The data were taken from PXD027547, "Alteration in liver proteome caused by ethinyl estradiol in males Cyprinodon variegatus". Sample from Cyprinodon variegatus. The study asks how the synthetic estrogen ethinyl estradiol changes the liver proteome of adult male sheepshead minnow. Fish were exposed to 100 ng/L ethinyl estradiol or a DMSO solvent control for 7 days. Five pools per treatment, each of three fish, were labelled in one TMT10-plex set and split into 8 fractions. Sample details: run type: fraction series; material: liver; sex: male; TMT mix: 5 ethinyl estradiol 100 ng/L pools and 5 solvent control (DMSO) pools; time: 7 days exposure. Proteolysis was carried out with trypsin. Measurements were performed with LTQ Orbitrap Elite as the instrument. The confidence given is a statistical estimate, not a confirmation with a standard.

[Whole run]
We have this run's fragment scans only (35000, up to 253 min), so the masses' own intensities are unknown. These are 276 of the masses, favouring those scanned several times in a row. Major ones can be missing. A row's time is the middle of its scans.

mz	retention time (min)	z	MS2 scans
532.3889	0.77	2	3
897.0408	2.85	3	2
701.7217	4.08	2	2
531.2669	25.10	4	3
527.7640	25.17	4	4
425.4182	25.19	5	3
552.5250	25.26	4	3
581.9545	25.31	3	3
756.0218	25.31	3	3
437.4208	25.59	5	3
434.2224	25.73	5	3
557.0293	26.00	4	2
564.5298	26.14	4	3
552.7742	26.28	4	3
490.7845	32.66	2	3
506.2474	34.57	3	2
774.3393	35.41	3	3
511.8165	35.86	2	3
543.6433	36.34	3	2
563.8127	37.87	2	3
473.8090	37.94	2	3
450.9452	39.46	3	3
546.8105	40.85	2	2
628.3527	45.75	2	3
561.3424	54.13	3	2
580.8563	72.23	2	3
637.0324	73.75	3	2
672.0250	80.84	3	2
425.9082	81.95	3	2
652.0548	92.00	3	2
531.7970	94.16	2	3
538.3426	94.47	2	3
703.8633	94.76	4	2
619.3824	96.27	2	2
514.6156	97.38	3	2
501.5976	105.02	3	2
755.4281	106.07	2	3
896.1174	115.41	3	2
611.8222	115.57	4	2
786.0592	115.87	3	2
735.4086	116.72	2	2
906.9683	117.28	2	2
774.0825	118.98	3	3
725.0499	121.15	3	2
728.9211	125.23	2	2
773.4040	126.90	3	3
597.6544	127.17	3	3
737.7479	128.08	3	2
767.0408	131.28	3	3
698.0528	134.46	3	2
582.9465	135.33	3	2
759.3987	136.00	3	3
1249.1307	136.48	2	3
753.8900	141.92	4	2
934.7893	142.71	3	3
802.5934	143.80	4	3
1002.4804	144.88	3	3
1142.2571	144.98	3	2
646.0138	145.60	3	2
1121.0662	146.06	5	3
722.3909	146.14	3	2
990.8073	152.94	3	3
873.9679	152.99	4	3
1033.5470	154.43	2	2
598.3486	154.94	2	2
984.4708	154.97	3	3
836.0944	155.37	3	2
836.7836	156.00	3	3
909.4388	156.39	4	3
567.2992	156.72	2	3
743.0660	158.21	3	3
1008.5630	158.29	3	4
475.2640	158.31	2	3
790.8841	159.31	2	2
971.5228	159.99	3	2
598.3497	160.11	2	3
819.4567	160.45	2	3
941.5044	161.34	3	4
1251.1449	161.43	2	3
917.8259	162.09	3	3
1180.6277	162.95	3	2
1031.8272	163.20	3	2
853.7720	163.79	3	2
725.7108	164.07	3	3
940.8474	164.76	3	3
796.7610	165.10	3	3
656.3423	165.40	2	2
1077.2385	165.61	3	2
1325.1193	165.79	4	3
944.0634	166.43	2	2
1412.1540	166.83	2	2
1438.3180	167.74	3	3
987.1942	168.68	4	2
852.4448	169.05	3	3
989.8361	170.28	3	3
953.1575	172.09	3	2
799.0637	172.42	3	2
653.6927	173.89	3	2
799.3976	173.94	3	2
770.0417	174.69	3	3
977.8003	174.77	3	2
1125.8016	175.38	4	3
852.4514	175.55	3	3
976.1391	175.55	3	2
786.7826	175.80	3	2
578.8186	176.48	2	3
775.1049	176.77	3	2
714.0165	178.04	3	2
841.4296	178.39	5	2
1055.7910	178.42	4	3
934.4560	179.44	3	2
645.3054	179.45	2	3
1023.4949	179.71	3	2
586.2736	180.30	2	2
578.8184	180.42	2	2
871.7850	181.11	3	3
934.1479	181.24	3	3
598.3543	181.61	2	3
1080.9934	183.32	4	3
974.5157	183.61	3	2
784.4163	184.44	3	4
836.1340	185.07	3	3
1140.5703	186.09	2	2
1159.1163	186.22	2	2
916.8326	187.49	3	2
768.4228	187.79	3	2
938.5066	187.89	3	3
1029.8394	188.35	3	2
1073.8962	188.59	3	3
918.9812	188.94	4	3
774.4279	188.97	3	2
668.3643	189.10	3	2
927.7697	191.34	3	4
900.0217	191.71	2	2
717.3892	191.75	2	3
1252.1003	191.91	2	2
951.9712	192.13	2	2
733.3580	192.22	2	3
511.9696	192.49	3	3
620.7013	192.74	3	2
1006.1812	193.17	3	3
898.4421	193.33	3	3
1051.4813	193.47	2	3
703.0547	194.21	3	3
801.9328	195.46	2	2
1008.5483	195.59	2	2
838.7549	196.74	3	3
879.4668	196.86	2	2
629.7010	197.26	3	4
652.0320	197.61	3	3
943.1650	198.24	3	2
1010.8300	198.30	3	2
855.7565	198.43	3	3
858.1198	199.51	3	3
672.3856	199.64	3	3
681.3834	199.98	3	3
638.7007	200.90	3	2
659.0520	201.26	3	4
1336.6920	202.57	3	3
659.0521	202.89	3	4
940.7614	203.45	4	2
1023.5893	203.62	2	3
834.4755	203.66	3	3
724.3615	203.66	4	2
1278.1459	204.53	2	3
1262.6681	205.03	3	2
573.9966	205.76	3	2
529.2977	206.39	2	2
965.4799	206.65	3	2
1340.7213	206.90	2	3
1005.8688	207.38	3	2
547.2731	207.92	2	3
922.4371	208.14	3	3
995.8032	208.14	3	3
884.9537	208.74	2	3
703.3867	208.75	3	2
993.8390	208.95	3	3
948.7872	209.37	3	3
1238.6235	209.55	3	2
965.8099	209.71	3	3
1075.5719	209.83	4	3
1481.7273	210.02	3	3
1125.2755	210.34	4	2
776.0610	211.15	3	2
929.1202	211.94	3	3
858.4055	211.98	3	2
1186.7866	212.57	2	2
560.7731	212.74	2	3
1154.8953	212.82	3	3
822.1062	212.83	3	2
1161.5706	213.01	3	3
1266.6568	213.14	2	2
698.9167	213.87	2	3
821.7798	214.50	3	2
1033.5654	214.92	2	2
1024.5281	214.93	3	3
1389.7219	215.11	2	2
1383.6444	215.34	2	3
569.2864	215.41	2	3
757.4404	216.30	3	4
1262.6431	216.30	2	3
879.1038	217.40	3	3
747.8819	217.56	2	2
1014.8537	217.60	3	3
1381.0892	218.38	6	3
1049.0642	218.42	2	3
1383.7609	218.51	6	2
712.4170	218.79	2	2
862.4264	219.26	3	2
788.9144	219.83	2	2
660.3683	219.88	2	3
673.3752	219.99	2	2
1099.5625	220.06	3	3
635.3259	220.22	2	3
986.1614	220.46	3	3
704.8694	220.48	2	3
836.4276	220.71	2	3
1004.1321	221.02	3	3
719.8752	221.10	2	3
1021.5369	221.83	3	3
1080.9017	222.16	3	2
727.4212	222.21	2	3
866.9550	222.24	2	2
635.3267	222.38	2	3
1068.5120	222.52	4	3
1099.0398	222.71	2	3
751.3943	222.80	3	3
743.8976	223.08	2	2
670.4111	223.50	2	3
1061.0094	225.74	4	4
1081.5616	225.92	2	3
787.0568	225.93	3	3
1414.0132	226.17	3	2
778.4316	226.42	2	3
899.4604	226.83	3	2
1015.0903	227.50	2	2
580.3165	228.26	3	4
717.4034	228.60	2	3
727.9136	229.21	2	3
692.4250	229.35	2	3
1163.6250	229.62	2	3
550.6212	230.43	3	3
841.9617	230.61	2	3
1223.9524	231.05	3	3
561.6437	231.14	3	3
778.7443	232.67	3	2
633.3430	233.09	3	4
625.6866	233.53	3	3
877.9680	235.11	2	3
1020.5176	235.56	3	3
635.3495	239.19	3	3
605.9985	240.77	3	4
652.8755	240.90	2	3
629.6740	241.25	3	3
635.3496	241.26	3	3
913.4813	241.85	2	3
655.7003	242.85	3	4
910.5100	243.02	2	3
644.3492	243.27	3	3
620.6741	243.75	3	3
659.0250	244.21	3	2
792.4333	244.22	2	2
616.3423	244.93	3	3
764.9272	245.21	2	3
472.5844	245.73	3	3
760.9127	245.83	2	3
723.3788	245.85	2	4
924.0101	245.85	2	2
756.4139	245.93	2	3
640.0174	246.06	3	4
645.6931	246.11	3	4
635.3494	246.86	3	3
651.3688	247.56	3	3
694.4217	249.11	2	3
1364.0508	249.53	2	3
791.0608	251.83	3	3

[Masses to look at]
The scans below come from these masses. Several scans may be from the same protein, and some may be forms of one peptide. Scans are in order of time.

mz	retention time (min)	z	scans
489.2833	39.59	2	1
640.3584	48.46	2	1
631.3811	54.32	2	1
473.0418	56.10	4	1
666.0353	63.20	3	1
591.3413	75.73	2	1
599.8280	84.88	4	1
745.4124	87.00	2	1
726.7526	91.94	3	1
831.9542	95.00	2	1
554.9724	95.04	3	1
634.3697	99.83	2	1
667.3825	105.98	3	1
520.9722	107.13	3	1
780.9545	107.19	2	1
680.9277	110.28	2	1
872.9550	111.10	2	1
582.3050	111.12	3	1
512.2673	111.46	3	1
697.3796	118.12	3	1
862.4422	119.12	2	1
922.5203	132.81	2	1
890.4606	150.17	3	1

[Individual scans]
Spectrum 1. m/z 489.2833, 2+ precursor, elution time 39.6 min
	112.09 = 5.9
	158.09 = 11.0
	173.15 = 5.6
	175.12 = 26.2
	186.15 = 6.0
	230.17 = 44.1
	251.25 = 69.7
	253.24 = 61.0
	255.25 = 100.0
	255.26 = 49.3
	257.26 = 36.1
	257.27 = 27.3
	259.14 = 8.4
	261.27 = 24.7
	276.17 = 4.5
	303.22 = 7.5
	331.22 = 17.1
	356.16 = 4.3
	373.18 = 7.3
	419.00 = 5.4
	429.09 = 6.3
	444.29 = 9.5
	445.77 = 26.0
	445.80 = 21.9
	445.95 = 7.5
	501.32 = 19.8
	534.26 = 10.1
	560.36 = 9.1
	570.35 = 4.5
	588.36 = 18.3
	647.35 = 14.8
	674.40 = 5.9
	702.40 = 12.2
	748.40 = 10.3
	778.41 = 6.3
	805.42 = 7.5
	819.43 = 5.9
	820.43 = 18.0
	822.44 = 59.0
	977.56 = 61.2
Annotated peaks: 175.12 (y(1)), 276.17 (y(2)), 534.26 (y(5)), 647.35 (y(6)), 331.22 (b(1)), 501.32 (b(3)), 588.36 (b(4)), 702.40 (b(5)), 158.09 (y(1)-17), 259.14 (y(2)-17), 373.18 (y(3)-17), 570.35 (b(4)-18), 303.22 (a(1)), 560.36 (a(4)), 674.40 (a(5)), 977.56 (parent), 112.09 (immonium R-17), 230.17 (tag ion)
Possible identities:
1. [+229.1629]-TLGSNTR | probable

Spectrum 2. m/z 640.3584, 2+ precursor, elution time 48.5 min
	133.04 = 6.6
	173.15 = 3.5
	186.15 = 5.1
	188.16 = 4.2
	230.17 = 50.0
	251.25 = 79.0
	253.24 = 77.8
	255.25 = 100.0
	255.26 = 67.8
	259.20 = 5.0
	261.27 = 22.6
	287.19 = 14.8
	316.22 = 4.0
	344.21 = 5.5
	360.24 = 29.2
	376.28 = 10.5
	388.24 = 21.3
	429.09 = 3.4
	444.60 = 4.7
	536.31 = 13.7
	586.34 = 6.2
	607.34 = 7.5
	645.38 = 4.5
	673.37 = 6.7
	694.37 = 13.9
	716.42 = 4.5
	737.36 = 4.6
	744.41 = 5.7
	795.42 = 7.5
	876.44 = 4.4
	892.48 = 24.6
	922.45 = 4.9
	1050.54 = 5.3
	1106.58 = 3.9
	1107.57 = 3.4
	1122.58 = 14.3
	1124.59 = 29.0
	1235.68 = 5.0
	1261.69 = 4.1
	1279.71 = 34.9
Annotated peaks: 376.28 (y(1)), 536.31 (y(2)), 607.34 (y(3)), 694.37 (y(4)), 795.42 (y(5)), 892.48 (y(6)), 287.19 (b(1)), 388.24 (b(2)), 586.34 (b(4)), 673.37 (b(5)), 744.41 (b(6)), 259.20 (a(1)), 360.24 (a(2)), 645.38 (a(5)), 716.42 (a(6)), 1279.71 (parent), 133.04 (immonium C(cam)), 230.17 (tag ion)
Possible identities:
1. [+229.1629]-GTPTSAC[+57.0215]K[+229.1629] | confident

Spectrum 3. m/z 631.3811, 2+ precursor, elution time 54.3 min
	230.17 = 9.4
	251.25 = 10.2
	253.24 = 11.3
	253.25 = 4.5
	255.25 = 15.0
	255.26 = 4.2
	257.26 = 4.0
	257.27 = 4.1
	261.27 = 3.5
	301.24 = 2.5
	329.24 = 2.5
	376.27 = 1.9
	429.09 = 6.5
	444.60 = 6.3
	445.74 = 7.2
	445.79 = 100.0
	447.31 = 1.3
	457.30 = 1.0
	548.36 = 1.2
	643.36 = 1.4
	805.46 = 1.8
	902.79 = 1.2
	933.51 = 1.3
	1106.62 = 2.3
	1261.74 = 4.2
Annotated peaks: 376.27 (y(1)), 447.31 (y(2)), 548.36 (y(3)), 805.46 (y(6)), 933.51 (y(7)), 329.24 (b(1)), 457.30 (b(2)), 643.36 (b(4)), 301.24 (a(1)), 1261.74 (parent), 230.17 (tag ion)
Possible identities:
1. [+229.1629]-VQGEATAK[+229.1629] | probable

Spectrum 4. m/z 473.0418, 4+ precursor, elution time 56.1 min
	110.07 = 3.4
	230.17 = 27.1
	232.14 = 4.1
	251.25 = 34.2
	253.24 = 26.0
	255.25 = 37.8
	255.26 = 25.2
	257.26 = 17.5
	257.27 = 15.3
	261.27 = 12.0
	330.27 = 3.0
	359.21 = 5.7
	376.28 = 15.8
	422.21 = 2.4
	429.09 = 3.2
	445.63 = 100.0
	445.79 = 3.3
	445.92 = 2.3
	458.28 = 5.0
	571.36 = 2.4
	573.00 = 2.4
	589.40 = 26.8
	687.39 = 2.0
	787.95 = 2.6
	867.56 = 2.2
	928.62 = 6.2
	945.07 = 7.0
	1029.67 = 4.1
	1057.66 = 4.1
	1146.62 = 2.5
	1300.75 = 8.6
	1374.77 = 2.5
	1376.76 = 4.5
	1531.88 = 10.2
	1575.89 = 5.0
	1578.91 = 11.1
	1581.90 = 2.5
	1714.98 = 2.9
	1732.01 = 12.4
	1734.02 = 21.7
Annotated peaks: 376.28 (y(1)), 589.40 (y(3)), 359.21 (b(1)), 458.28 (b(2)), 571.36 (b(3)), 928.62 (b(4)), 1057.66 (b(5)), 1300.75 (b(7)), 687.39 (y(4)-17), 1029.67 (a(5)), 945.07 (parent^2), 230.17 (tag ion)
Possible identities:
1. [+229.1629]-EVLK[+229.1629]EQDGRK[+229.1629] | confident

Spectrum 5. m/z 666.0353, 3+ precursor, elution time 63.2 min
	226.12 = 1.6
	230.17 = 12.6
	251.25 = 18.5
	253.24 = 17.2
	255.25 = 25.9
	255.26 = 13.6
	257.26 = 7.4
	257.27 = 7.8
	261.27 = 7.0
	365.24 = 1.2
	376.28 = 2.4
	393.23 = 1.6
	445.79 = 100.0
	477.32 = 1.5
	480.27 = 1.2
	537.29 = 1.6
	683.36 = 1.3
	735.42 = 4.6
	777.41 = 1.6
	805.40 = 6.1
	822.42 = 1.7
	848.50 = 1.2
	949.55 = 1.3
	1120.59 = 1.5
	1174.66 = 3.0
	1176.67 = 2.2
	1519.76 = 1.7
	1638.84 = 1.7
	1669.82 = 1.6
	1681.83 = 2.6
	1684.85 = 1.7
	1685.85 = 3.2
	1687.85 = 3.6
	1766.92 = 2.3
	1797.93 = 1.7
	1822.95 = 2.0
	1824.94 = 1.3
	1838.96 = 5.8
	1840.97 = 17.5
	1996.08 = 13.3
Annotated peaks: 376.28 (y(1)), 477.32 (y(2)), 735.42 (y(5)), 848.50 (y(6)), 949.55 (y(7)), 1174.66 (y(9)), 393.23 (b(1)), 480.27 (b(2)), 537.29 (b(3)), 822.42 (b(5)), 1519.76 (b(12)), 805.40 (b(5)-17), 365.24 (a(1)), 1996.08 (parent), 230.17 (tag ion)
Possible identities:
1. [+229.1629]-YSGERPQTLGSNTK[+229.1629] | probable

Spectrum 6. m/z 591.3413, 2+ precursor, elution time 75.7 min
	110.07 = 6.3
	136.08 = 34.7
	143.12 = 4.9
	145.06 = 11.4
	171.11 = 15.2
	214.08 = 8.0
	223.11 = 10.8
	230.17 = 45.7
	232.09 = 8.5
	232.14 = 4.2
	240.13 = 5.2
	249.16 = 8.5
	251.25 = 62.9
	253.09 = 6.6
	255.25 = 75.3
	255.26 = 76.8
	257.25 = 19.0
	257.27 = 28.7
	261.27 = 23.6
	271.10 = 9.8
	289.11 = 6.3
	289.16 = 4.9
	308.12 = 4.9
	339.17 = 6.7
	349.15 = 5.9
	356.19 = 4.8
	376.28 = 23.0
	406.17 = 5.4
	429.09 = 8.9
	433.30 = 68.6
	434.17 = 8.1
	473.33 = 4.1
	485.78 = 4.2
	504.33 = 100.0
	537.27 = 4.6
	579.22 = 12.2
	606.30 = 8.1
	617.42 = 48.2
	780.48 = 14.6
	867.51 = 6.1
Annotated peaks: 376.28 (y(1)), 433.30 (y(2)), 504.33 (y(3)), 617.42 (y(4)), 780.48 (y(5)), 867.51 (y(6)), 171.11 (b(2)), 240.13 (b(3)-18), 143.12 (a(2)), 214.08 (internal SGS-18), 232.09 (internal SGS), 289.11 (internal GSGS), 308.12 (internal GSY), 136.08 (immonium Y), 230.17 (tag ion)
Possible identities:
1. LGSGSYLAGK[+229.1629] | confident

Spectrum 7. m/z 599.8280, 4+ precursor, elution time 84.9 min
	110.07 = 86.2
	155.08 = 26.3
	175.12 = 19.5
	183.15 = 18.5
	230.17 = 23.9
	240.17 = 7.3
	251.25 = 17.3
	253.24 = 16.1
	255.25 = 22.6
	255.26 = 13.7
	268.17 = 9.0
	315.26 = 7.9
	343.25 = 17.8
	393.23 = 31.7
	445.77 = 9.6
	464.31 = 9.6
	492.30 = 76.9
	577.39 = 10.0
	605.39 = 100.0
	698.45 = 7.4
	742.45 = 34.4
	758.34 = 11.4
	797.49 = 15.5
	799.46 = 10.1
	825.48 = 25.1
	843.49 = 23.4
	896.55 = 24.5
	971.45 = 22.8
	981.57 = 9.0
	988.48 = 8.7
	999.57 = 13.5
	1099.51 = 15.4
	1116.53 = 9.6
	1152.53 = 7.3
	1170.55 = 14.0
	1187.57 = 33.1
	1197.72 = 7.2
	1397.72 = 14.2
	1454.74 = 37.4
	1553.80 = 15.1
Annotated peaks: 175.12 (y(1)), 988.48 (y(9)), 1116.53 (y(10)), 1187.57 (y(11)), 1397.72 (y(13)), 1454.74 (y(14)), 1553.80 (y(15)), 393.23 (b(1)), 492.30 (b(2)), 605.39 (b(3)), 742.45 (b(4)), 843.49 (b(5)), 758.34 (y(6)-17), 971.45 (y(9)-17), 1099.51 (y(10)-17), 1170.55 (y(11)-17), 825.48 (b(5)-18), 981.57 (b(7)-18), 464.31 (a(2)), 577.39 (a(3)), 155.08 (internal GP), 268.17 (internal GPI), 110.07 (immonium H), 230.17 (tag ion)
Possible identities:
1. [+229.1629]-YVIHTVGPIAQGGVGEEERR | confident

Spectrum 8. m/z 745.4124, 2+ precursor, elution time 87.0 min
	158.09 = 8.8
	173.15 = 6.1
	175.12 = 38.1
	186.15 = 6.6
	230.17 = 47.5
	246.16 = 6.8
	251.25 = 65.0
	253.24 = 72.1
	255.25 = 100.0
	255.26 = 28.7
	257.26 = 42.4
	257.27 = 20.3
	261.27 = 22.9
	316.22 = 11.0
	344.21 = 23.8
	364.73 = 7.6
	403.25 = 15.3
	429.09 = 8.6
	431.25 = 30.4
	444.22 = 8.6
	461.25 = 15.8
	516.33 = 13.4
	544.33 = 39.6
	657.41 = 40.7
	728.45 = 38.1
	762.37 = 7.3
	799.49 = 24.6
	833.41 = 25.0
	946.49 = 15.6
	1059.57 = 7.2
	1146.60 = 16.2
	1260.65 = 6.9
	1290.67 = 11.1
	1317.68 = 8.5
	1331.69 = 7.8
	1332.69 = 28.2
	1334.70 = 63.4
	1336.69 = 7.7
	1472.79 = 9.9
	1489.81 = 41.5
Annotated peaks: 175.12 (y(1)), 246.16 (y(2)), 461.25 (y(4)), 762.37 (y(7)), 833.41 (y(8)), 946.49 (y(9)), 1059.57 (y(10)), 1146.60 (y(11)), 344.21 (b(1)), 431.25 (b(2)), 544.33 (b(3)), 657.41 (b(4)), 728.45 (b(5)), 799.49 (b(6)), 158.09 (y(1)-17), 444.22 (y(4)-17), 316.22 (a(1)), 403.25 (a(2)), 516.33 (a(3)), 1489.81 (parent), 230.17 (tag ion)
Possible identities:
1. [+229.1629]-NSLLAATENTAR | confident

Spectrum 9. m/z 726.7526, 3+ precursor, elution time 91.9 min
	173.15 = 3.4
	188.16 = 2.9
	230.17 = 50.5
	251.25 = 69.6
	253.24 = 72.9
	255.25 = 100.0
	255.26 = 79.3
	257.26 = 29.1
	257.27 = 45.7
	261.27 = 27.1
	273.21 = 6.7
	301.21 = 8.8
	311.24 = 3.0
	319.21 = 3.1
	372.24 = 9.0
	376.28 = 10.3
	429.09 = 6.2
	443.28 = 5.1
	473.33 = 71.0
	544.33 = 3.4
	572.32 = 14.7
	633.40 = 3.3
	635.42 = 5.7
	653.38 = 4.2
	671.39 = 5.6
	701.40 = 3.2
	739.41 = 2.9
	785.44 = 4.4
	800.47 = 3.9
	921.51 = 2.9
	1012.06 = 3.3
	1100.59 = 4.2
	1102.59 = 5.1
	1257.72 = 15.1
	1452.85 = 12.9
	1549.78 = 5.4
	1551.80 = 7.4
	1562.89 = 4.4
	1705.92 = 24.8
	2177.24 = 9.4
Annotated peaks: 376.28 (y(1)), 473.33 (y(2)), 301.21 (b(1)), 372.24 (b(2)), 443.28 (b(3)), 572.32 (b(4)), 671.39 (b(5)), 785.44 (b(6)), 1257.72 (b(8)), 739.41 (b(10)^2), 1705.92 (b(12)), 653.38 (b(5)-18), 273.21 (a(1)), 544.33 (a(4)), 230.17 (tag ion)
Possible identities:
1. [+229.1629]-AAAEVNK[+229.1629]DYGLDPK[+229.1629] | confident

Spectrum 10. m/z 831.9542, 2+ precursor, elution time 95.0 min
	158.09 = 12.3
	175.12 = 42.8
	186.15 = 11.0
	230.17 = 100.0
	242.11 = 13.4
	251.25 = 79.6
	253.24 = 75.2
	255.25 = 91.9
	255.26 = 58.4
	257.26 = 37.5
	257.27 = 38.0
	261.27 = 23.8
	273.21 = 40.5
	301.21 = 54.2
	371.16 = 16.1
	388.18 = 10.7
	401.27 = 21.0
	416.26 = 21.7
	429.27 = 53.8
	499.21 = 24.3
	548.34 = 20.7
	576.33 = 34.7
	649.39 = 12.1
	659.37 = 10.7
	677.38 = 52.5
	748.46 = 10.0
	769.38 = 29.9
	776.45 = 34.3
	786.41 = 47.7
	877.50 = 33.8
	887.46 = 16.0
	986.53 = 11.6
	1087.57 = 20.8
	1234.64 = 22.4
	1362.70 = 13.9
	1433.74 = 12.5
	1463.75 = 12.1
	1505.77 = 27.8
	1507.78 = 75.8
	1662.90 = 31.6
Annotated peaks: 175.12 (y(1)), 416.26 (y(3)), 786.41 (y(7)), 887.46 (y(8)), 986.53 (y(9)), 1087.57 (y(10)), 1234.64 (y(11)), 1362.70 (y(12)), 301.21 (b(1)), 429.27 (b(2)), 576.33 (b(3)), 677.38 (b(4)), 776.45 (b(5)), 877.50 (b(6)), 158.09 (y(1)-17), 769.38 (y(7)-17), 659.37 (b(4)-18), 273.21 (a(1)), 401.27 (a(2)), 548.34 (a(3)), 649.39 (a(4)), 748.46 (a(5)), 1662.90 (parent), 242.11 (internal PGS), 371.16 (internal PGSE), 499.21 (internal PGSEQ), 230.17 (tag ion)
Possible identities:
1. [+229.1629]-AQFTVTPGSEQIR | confident

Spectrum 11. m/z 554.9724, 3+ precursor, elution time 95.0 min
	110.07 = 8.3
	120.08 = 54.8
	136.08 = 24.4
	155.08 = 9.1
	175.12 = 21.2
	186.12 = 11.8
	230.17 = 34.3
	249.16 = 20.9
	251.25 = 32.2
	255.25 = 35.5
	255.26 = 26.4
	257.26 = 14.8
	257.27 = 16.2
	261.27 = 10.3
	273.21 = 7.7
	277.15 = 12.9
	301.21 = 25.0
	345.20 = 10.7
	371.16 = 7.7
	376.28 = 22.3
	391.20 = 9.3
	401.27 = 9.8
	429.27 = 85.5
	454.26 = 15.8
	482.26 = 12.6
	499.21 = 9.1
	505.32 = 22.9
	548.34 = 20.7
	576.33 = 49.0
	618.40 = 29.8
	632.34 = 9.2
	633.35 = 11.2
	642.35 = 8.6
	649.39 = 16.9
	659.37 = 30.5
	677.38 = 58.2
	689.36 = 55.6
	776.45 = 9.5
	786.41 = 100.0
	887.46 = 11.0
The same neutral mass as scan 10, at another charge and at about the same time. Recurring here: scan 10's b(1), b(2), b(3), b(4), b(5), y(1), y(7) and y(8).
Annotated peaks: 175.12 (y(1)), 632.34 (y(5)), 689.36 (y(6)), 786.41 (y(7)), 887.46 (y(8)), 301.21 (b(1)), 429.27 (b(2)), 576.33 (b(3)), 677.38 (b(4)), 776.45 (b(5)), 659.37 (b(4)-18), 273.21 (a(1)), 401.27 (a(2)), 548.34 (a(3)), 649.39 (a(4)), 155.08 (internal PG), 371.16 (internal PGSE), 499.21 (internal PGSEQ), 120.08 (immonium F), 230.17 (tag ion)
Possible identities:
1. [+229.1629]-AQFTVTPGSEQIR | confident

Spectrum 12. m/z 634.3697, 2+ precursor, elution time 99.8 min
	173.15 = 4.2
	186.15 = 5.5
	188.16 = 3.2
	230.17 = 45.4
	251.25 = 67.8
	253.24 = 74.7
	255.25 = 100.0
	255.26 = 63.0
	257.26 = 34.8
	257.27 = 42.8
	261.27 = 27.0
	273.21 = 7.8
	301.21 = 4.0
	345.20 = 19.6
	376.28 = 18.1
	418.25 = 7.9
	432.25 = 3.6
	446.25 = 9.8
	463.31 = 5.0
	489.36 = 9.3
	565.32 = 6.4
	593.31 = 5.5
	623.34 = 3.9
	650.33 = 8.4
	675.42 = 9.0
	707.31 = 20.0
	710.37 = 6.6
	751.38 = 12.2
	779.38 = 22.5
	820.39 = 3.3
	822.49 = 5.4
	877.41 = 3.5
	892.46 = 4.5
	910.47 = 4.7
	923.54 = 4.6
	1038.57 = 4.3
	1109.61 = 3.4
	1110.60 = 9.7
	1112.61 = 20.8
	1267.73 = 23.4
Annotated peaks: 376.28 (y(1)), 489.36 (y(2)), 675.42 (y(4)), 822.49 (y(5)), 923.54 (y(6)), 345.20 (b(1)), 446.25 (b(2)), 593.31 (b(3)), 650.33 (b(4)), 779.38 (b(5)), 892.46 (b(6)), 418.25 (a(2)), 565.32 (a(3)), 751.38 (a(5)), 1267.73 (parent), 230.17 (tag ion)
Possible identities:
1. [+229.1629]-DTFGELK[+229.1629] | confident

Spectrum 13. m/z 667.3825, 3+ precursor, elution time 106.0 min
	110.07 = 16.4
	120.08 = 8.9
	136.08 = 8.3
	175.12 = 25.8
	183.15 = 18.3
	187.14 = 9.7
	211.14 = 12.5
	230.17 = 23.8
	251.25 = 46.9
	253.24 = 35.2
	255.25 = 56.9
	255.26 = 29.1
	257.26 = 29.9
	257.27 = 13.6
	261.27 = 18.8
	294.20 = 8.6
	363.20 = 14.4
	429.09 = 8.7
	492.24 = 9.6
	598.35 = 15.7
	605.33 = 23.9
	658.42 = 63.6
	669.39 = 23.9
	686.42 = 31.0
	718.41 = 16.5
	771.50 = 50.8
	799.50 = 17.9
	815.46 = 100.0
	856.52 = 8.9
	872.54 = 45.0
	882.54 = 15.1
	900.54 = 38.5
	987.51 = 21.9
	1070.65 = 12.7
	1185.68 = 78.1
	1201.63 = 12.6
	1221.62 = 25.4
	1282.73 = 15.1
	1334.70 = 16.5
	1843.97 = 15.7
Annotated peaks: 175.12 (y(1)), 363.20 (y(3)), 492.24 (y(4)), 605.33 (y(5)), 718.41 (y(6)), 815.46 (y(7)), 987.51 (y(9)), 1201.63 (y(11)), 686.42 (b(4)), 799.50 (b(5)), 900.54 (b(6)), 1070.65 (b(8)), 1185.68 (b(9)), 1282.73 (b(10)), 598.35 (b(3)-17), 669.39 (b(4)-17), 882.54 (b(6)-18), 658.42 (a(4)), 771.50 (a(5)), 183.15 (internal PL-28), 211.14 (internal PL), 230.17 (tag ion)
Possible identities:
1. [+229.1629]-RTQAITIGDPLLESTR | confident

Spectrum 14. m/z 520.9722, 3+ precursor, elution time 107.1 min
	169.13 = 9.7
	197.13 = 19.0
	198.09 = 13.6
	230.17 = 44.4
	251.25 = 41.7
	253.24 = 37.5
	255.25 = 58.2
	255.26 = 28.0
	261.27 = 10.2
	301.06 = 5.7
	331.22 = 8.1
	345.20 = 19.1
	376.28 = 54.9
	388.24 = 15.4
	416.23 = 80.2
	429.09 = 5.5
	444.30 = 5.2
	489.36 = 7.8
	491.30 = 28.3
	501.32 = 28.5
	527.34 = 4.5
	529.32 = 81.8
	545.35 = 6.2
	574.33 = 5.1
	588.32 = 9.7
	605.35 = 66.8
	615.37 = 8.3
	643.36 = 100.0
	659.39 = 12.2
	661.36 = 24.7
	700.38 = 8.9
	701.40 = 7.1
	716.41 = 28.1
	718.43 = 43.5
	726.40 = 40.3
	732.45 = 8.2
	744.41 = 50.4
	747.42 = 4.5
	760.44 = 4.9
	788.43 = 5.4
Annotated peaks: 376.28 (y(1)), 491.30 (y(2)), 605.35 (y(3)), 718.43 (y(4)), 345.20 (b(1)), 416.23 (b(2)), 529.32 (b(3)), 643.36 (b(4)), 744.41 (b(5)), 588.32 (y(3)-17), 701.40 (y(4)-17), 726.40 (b(5)-18), 388.24 (a(2)), 501.32 (a(3)), 615.37 (a(4)), 716.41 (a(5)), 230.17 (tag ion)
Possible identities:
1. [+229.1629]-DAINTVINDK[+229.1629] | confident
Further peaks fit a co-eluting peptide: [+229.1629]-TLTNEISSLQAR, 3+, precursor 521.30. Ions: 444.30 (b(2)), 545.35 (b(3)), 574.33 (y(5)), 659.39 (b(4)), 661.36 (y(6)), 788.43 (b(5))

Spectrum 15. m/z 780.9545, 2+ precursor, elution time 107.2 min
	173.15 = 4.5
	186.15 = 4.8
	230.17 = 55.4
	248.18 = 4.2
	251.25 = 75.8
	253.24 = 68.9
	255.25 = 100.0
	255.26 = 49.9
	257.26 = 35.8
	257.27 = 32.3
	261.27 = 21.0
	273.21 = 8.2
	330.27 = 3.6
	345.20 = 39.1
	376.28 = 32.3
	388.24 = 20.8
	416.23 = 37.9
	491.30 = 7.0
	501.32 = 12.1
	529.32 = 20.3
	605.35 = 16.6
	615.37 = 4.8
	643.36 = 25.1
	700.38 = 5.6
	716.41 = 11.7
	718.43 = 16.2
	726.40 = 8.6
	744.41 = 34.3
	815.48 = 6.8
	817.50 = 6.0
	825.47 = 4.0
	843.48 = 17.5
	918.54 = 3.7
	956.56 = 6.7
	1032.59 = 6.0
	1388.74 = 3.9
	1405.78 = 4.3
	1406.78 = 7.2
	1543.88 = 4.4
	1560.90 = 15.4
Same neutral mass as scan 14, at another charge and at about the same time. Recurring here: scan 14's b(2), b(3), b(4), b(5), y(1), y(2), y(3) and y(4).
Annotated peaks: 376.28 (y(1)), 491.30 (y(2)), 605.35 (y(3)), 718.43 (y(4)), 817.50 (y(5)), 918.54 (y(6)), 1032.59 (y(7)), 345.20 (b(1)), 416.23 (b(2)), 529.32 (b(3)), 643.36 (b(4)), 744.41 (b(5)), 843.48 (b(6)), 956.56 (b(7)), 726.40 (b(5)-18), 825.47 (b(6)-18), 388.24 (a(2)), 501.32 (a(3)), 615.37 (a(4)), 716.41 (a(5)), 815.48 (a(6)), 1560.90 (parent), 230.17 (tag ion)
Possible identities:
1. [+229.1629]-DAINTVINDK[+229.1629] | confident

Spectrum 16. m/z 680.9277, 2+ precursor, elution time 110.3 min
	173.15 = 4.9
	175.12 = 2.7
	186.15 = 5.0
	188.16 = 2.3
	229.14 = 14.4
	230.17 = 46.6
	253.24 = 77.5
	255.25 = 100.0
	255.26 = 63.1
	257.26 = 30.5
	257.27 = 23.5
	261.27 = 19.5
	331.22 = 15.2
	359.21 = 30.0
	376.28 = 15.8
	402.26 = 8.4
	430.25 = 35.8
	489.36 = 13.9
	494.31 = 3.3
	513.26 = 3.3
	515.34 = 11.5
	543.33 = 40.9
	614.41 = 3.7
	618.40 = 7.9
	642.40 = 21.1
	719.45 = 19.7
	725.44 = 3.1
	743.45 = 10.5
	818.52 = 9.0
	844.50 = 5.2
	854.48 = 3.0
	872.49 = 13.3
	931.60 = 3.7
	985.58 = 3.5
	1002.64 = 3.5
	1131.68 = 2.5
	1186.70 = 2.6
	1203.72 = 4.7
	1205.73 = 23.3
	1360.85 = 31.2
Annotated peaks: 376.28 (y(1)), 489.36 (y(2)), 618.40 (y(3)), 719.45 (y(4)), 818.52 (y(5)), 931.60 (y(6)), 1002.64 (y(7)), 359.21 (b(1)), 430.25 (b(2)), 543.33 (b(3)), 642.40 (b(4)), 743.45 (b(5)), 872.49 (b(6)), 985.58 (b(7)), 725.44 (b(5)-18), 854.48 (b(6)-18), 331.22 (a(1)), 402.26 (a(2)), 515.34 (a(3)), 614.41 (a(4)), 844.50 (a(6)), 1360.85 (parent), 230.17 (tag ion)
Possible identities:
1. [+229.1629]-EALVTELK[+229.1629] | confident

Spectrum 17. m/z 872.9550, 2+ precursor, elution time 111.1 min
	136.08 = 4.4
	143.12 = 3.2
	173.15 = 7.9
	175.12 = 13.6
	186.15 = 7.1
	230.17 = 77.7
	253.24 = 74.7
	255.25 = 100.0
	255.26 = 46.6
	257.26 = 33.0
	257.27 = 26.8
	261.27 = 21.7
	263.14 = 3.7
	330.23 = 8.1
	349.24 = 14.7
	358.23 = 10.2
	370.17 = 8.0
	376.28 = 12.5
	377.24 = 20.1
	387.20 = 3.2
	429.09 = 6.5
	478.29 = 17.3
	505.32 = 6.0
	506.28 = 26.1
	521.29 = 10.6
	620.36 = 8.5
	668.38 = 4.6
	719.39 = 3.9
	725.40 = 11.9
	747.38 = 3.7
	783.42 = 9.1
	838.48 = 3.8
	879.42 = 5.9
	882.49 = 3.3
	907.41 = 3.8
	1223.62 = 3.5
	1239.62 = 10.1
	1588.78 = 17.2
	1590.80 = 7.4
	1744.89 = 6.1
Annotated peaks: 376.28 (y(1)), 505.32 (y(2)), 668.38 (y(3)), 725.40 (y(4)), 838.48 (y(5)), 1239.62 (y(9)), 377.24 (b(1)), 506.28 (b(2)), 747.38 (b(5)), 907.41 (b(6)), 349.24 (a(1)), 478.29 (a(2)), 719.39 (a(5)), 879.42 (a(6)), 1744.89 (parent), 136.08 (immonium Y), 230.17 (tag ion)
Possible identities:
1. [+229.1629]-FEPGSC[+57.0215]LGYEK[+229.1629] | confident

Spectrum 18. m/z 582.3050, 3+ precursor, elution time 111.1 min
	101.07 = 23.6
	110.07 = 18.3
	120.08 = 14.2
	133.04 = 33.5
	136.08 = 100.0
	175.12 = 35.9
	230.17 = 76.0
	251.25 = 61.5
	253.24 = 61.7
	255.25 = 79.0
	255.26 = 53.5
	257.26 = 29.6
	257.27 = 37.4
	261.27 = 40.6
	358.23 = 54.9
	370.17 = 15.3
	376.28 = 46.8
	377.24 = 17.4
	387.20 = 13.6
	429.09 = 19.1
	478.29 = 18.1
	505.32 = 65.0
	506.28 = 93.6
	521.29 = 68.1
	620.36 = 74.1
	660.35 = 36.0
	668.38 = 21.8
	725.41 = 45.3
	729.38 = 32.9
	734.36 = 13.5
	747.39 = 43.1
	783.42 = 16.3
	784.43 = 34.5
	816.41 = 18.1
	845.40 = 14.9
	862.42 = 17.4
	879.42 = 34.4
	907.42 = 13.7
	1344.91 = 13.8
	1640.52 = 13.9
The same neutral mass as scan 17, at another charge and at about the same time. The peaks in common include scan 17's b(1), b(2), b(5), b(6), y(1), y(2), y(3) and y(4).
Annotated peaks: 376.28 (y(1)), 505.32 (y(2)), 668.38 (y(3)), 725.41 (y(4)), 377.24 (b(1)), 506.28 (b(2)), 660.35 (b(4)), 747.39 (b(5)), 907.42 (b(6)), 729.38 (b(5)-18), 478.29 (a(2)), 879.42 (a(6)), 120.08 (immonium F), 133.04 (immonium C(cam)), 136.08 (immonium Y), 230.17 (tag ion)
Possible identities:
1. [+229.1629]-FEPGSC[+57.0215]LGYEK[+229.1629] | confident

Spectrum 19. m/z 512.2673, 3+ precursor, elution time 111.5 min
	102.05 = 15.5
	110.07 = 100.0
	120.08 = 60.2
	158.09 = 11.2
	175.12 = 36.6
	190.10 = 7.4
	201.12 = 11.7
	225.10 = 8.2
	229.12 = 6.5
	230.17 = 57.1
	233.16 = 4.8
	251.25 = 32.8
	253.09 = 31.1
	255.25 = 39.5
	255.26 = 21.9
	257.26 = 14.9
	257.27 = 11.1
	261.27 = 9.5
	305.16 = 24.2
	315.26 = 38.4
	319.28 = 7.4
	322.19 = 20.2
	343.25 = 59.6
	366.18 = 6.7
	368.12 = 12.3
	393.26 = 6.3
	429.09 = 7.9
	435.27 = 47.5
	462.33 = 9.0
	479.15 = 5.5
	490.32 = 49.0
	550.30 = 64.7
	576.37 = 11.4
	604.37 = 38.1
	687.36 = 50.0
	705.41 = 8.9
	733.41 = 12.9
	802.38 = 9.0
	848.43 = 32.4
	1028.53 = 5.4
Annotated peaks: 175.12 (y(1)), 322.19 (y(2)), 435.27 (y(3)), 550.30 (y(4)), 687.36 (y(5)), 802.38 (y(6)), 343.25 (b(1)), 490.32 (b(2)), 604.37 (b(3)), 733.41 (b(4)), 848.43 (b(5)), 158.09 (y(1)-17), 305.16 (y(2)-17), 315.26 (a(1)), 462.33 (a(2)), 576.37 (a(3)), 705.41 (a(4)), 201.12 (internal DI-28), 225.10 (internal DH-28), 229.12 (internal DI), 253.09 (internal DH), 366.18 (internal HDI), 368.12 (internal DHD), 102.05 (immonium E), 110.07 (immonium H), 120.08 (immonium F), 230.17 (tag ion)
Possible identities:
1. [+229.1629]-IFNEDHDIFR | confident

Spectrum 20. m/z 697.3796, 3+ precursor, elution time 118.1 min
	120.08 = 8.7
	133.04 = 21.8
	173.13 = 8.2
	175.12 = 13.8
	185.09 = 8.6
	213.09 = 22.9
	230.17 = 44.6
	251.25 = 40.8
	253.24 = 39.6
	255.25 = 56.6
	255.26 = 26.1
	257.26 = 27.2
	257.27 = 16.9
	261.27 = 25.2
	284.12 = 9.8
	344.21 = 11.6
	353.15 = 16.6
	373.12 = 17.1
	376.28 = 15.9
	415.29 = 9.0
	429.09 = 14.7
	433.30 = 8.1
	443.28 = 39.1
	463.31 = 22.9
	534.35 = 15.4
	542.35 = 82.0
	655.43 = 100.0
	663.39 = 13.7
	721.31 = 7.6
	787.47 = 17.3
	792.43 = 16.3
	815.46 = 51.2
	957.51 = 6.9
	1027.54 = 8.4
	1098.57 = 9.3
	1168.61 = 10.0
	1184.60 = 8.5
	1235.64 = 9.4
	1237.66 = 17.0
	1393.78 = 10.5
Annotated peaks: 376.28 (y(1)), 463.31 (y(2)), 534.35 (y(3)), 663.39 (y(4)), 792.43 (y(5)), 344.21 (b(1)), 443.28 (b(2)), 542.35 (b(3)), 655.43 (b(4)), 815.46 (b(5)), 1027.54 (b(7)), 1098.57 (b(8)), 415.29 (a(2)), 787.47 (a(5)), 185.09 (internal PD-28), 213.09 (internal PD), 284.12 (internal PDA), 373.12 (internal C[+57.0215]PD), 133.04 (immonium C(cam)), 230.17 (tag ion)
Possible identities:
1. [+229.1629]-NVVIC[+57.0215]PDASLEEASK[+229.1629] | confident

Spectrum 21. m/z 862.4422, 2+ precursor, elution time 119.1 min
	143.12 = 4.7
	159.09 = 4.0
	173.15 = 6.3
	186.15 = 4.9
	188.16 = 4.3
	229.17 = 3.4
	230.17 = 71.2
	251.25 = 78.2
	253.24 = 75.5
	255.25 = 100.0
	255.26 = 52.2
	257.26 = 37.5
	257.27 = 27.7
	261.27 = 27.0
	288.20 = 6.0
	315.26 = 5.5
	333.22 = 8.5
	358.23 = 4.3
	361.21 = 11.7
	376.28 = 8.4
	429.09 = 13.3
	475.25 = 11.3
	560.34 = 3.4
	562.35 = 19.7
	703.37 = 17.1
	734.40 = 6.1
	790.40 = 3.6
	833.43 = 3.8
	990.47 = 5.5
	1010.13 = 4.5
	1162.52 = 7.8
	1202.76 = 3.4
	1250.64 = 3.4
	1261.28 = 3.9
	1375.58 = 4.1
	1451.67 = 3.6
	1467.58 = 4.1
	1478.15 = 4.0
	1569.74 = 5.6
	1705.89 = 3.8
Annotated peaks: 376.28 (y(1)), 562.35 (y(2)), 734.40 (y(4)), 361.21 (b(1)), 475.25 (b(2)), 703.37 (b(4)), 790.40 (b(5)), 990.47 (b(7)), 1162.52 (b(9)), 333.22 (a(1)), 560.34 (a(3)), 159.09 (immonium W), 230.17 (tag ion)
Possible identities:
1. [+229.1629]-MNLDSAEGDWK[+229.1629] | confident

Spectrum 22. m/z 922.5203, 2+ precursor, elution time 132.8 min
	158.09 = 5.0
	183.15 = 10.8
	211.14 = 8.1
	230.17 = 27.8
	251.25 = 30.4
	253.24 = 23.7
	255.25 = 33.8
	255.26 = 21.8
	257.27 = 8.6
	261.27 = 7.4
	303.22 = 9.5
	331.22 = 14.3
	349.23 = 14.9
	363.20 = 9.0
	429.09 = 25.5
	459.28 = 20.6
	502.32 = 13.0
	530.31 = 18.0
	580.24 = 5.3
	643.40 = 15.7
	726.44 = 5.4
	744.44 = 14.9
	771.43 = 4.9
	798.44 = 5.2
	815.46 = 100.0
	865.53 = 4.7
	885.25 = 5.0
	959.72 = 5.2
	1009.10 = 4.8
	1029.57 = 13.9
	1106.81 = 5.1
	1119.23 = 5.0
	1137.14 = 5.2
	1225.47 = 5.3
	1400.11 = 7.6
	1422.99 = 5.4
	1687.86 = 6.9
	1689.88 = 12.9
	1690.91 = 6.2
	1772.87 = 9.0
Relative to scan 13, this peptide measures about 156.10 Da lighter. Recurring here: that scan's y(3) and y(7). Shifted by that mass: scan 13's b(4) to 530.31 (b(3) here), b(5) to 643.40 (b(4) here), b(6) to 744.44 (b(5) here), b(9) to 1029.57 (b(8) here).
Annotated peaks: 363.20 (y(3)), 815.46 (y(7)), 331.22 (b(1)), 459.28 (b(2)), 530.31 (b(3)), 643.40 (b(4)), 744.44 (b(5)), 1029.57 (b(8)), 158.09 (y(1)-17), 798.44 (y(7)-17), 726.44 (b(5)-18), 303.22 (a(1)), 502.32 (a(3)), 183.15 (internal PL-28), 211.14 (internal PL), 230.17 (tag ion)
Possible identities:
1. [+229.1629]-TQAITIGDPLLESTR | confident

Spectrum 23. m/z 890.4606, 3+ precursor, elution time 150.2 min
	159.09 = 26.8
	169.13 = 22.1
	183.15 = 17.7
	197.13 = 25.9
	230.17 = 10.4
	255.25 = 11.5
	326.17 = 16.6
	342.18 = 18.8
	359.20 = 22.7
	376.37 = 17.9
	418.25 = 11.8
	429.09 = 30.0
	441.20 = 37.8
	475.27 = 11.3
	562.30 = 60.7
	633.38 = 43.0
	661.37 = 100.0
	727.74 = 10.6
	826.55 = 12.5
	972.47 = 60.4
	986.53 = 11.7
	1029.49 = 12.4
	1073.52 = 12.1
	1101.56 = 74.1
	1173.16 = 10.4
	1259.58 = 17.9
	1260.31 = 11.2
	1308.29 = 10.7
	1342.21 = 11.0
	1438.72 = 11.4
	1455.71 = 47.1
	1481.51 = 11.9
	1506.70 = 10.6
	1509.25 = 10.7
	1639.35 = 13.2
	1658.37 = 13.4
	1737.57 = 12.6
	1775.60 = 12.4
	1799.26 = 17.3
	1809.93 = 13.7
Annotated peaks: 359.20 (y(3)), 972.47 (y(10)), 1073.52 (y(11)), 1259.58 (y(12)), 1455.71 (y(14)), 418.25 (b(2)), 475.27 (b(3)), 562.30 (b(4)), 661.37 (b(5)), 986.53 (b(8)), 1101.56 (b(9)), 342.18 (y(3)-17), 633.38 (a(5)), 169.13 (internal VP-28), 197.13 (internal VP), 326.17 (internal PLD), 441.20 (internal PLDD), 159.09 (immonium W), 230.17 (tag ion)
Possible identities:
1. [+229.1629]-TSGSVPLDDIPVWTPTAGASEPSR | probable

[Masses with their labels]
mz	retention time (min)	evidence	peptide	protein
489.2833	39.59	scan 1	[+229.1629]-TLGSNTR	a variant or close relative of UDP-glucuronosyltransferase (A0A3Q2E862)
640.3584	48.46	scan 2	[+229.1629]-GTPTSAC[+57.0215]K[+229.1629]	UDP-glucuronosyltransferase (A0A3Q2E862)
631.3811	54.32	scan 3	[+229.1629]-VQGEATAK[+229.1629]	Nascent polypeptide associated complex subunit alpha (A0A3Q2EAH5)
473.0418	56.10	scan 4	[+229.1629]-EVLK[+229.1629]EQDGRK[+229.1629]	protein deglycase (A0A3Q2CVU6)
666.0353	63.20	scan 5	[+229.1629]-YSGERPQTLGSNTK[+229.1629]	a variant or close relative of UDP-glucuronosyltransferase (A0A3Q2E862)
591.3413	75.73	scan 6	LGSGSYLAGK[+229.1629]	Glutathione S-transferase rho (A0A3Q2E7M0)
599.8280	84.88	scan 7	[+229.1629]-YVIHTVGPIAQGGVGEEERR	Mono-ADP ribosylhydrolase 1 (A0A3Q2CIA6)
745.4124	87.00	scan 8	[+229.1629]-NSLLAATENTAR	Mono-ADP ribosylhydrolase 1 (A0A3Q2CIA6)
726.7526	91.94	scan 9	[+229.1629]-AAAEVNK[+229.1629]DYGLDPK[+229.1629]	Fumarate lyase N-terminal domain-containing protein (A0A3Q2G996)
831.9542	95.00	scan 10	[+229.1629]-AQFTVTPGSEQIR	Aconitate hydratase, mitochondrial (A0A3Q2CT81)
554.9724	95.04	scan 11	[+229.1629]-AQFTVTPGSEQIR	Aconitate hydratase, mitochondrial (A0A3Q2CT81)
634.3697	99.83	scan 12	[+229.1629]-DTFGELK[+229.1629]	Fumarate lyase N-terminal domain-containing protein (A0A3Q2G996)
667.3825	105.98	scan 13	[+229.1629]-RTQAITIGDPLLESTR	Aldehyde dehydrogenase 9 family, member A1b (A0A3Q2CZ46)
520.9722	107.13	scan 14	[+229.1629]-DAINTVINDK[+229.1629]	UDP-glucuronosyltransferase (A0A3Q2E862)
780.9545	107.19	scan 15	[+229.1629]-DAINTVINDK[+229.1629]	UDP-glucuronosyltransferase (A0A3Q2E862)
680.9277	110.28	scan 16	[+229.1629]-EALVTELK[+229.1629]	Glutathione S-transferase rho (A0A3Q2E7M0)
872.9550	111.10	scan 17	[+229.1629]-FEPGSC[+57.0215]LGYEK[+229.1629]	Aconitate hydratase, mitochondrial (A0A3Q2CT81)
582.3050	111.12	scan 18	[+229.1629]-FEPGSC[+57.0215]LGYEK[+229.1629]	Aconitate hydratase, mitochondrial (A0A3Q2CT81)
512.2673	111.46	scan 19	[+229.1629]-IFNEDHDIFR	Acyl-CoA dehydrogenase long chain (A0A3Q2E541)
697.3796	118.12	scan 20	[+229.1629]-NVVIC[+57.0215]PDASLEEASK[+229.1629]	protein deglycase (A0A3Q2CVU6)
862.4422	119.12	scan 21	[+229.1629]-MNLDSAEGDWK[+229.1629]	Mono-ADP ribosylhydrolase 1 (A0A3Q2CIA6)
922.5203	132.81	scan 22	[+229.1629]-TQAITIGDPLLESTR	Aldehyde dehydrogenase 9 family, member A1b (A0A3Q2CZ46)
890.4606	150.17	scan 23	[+229.1629]-TSGSVPLDDIPVWTPTAGASEPSR	Mono-ADP ribosylhydrolase 1 (A0A3Q2CIA6)

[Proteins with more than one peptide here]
- Scans 1, 2, 5, 14 and 15: 4 peptides of UDP-glucuronosyltransferase (A0A3Q2E862) or of its close relatives.
- Scans 4 and 20: 2 peptides of protein deglycase (A0A3Q2CVU6). These scans cover residues 49-63 and 90-99 of its 189 residues.
- Scans 6 and 16: 2 peptides of Glutathione S-transferase rho (A0A3Q2E7M0). These scans cover residues 138-145 and 154-163 of its 226 residues.
- Scans 7, 8, 21 and 23: 4 peptides of Mono-ADP ribosylhydrolase 1 (A0A3Q2CIA6). These scans cover residues 125-135, 155-178, 257-276 and 284-295 of its 392 residues.
- Scans 9 and 12: 2 peptides of Fumarate lyase N-terminal domain-containing protein (A0A3Q2G996). These scans cover residues 44-50 and 91-104 of its 137 residues.
- Scans 10, 11, 17 and 18: 2 peptides of Aconitate hydratase, mitochondrial (A0A3Q2CT81). These scans cover residues 39-49 and 414-426 of its 781 residues.
- Scans 13 and 22: 2 peptides of Aldehyde dehydrogenase 9 family, member A1b (A0A3Q2CZ46). These scans cover residues 330-345 of its 513 residues.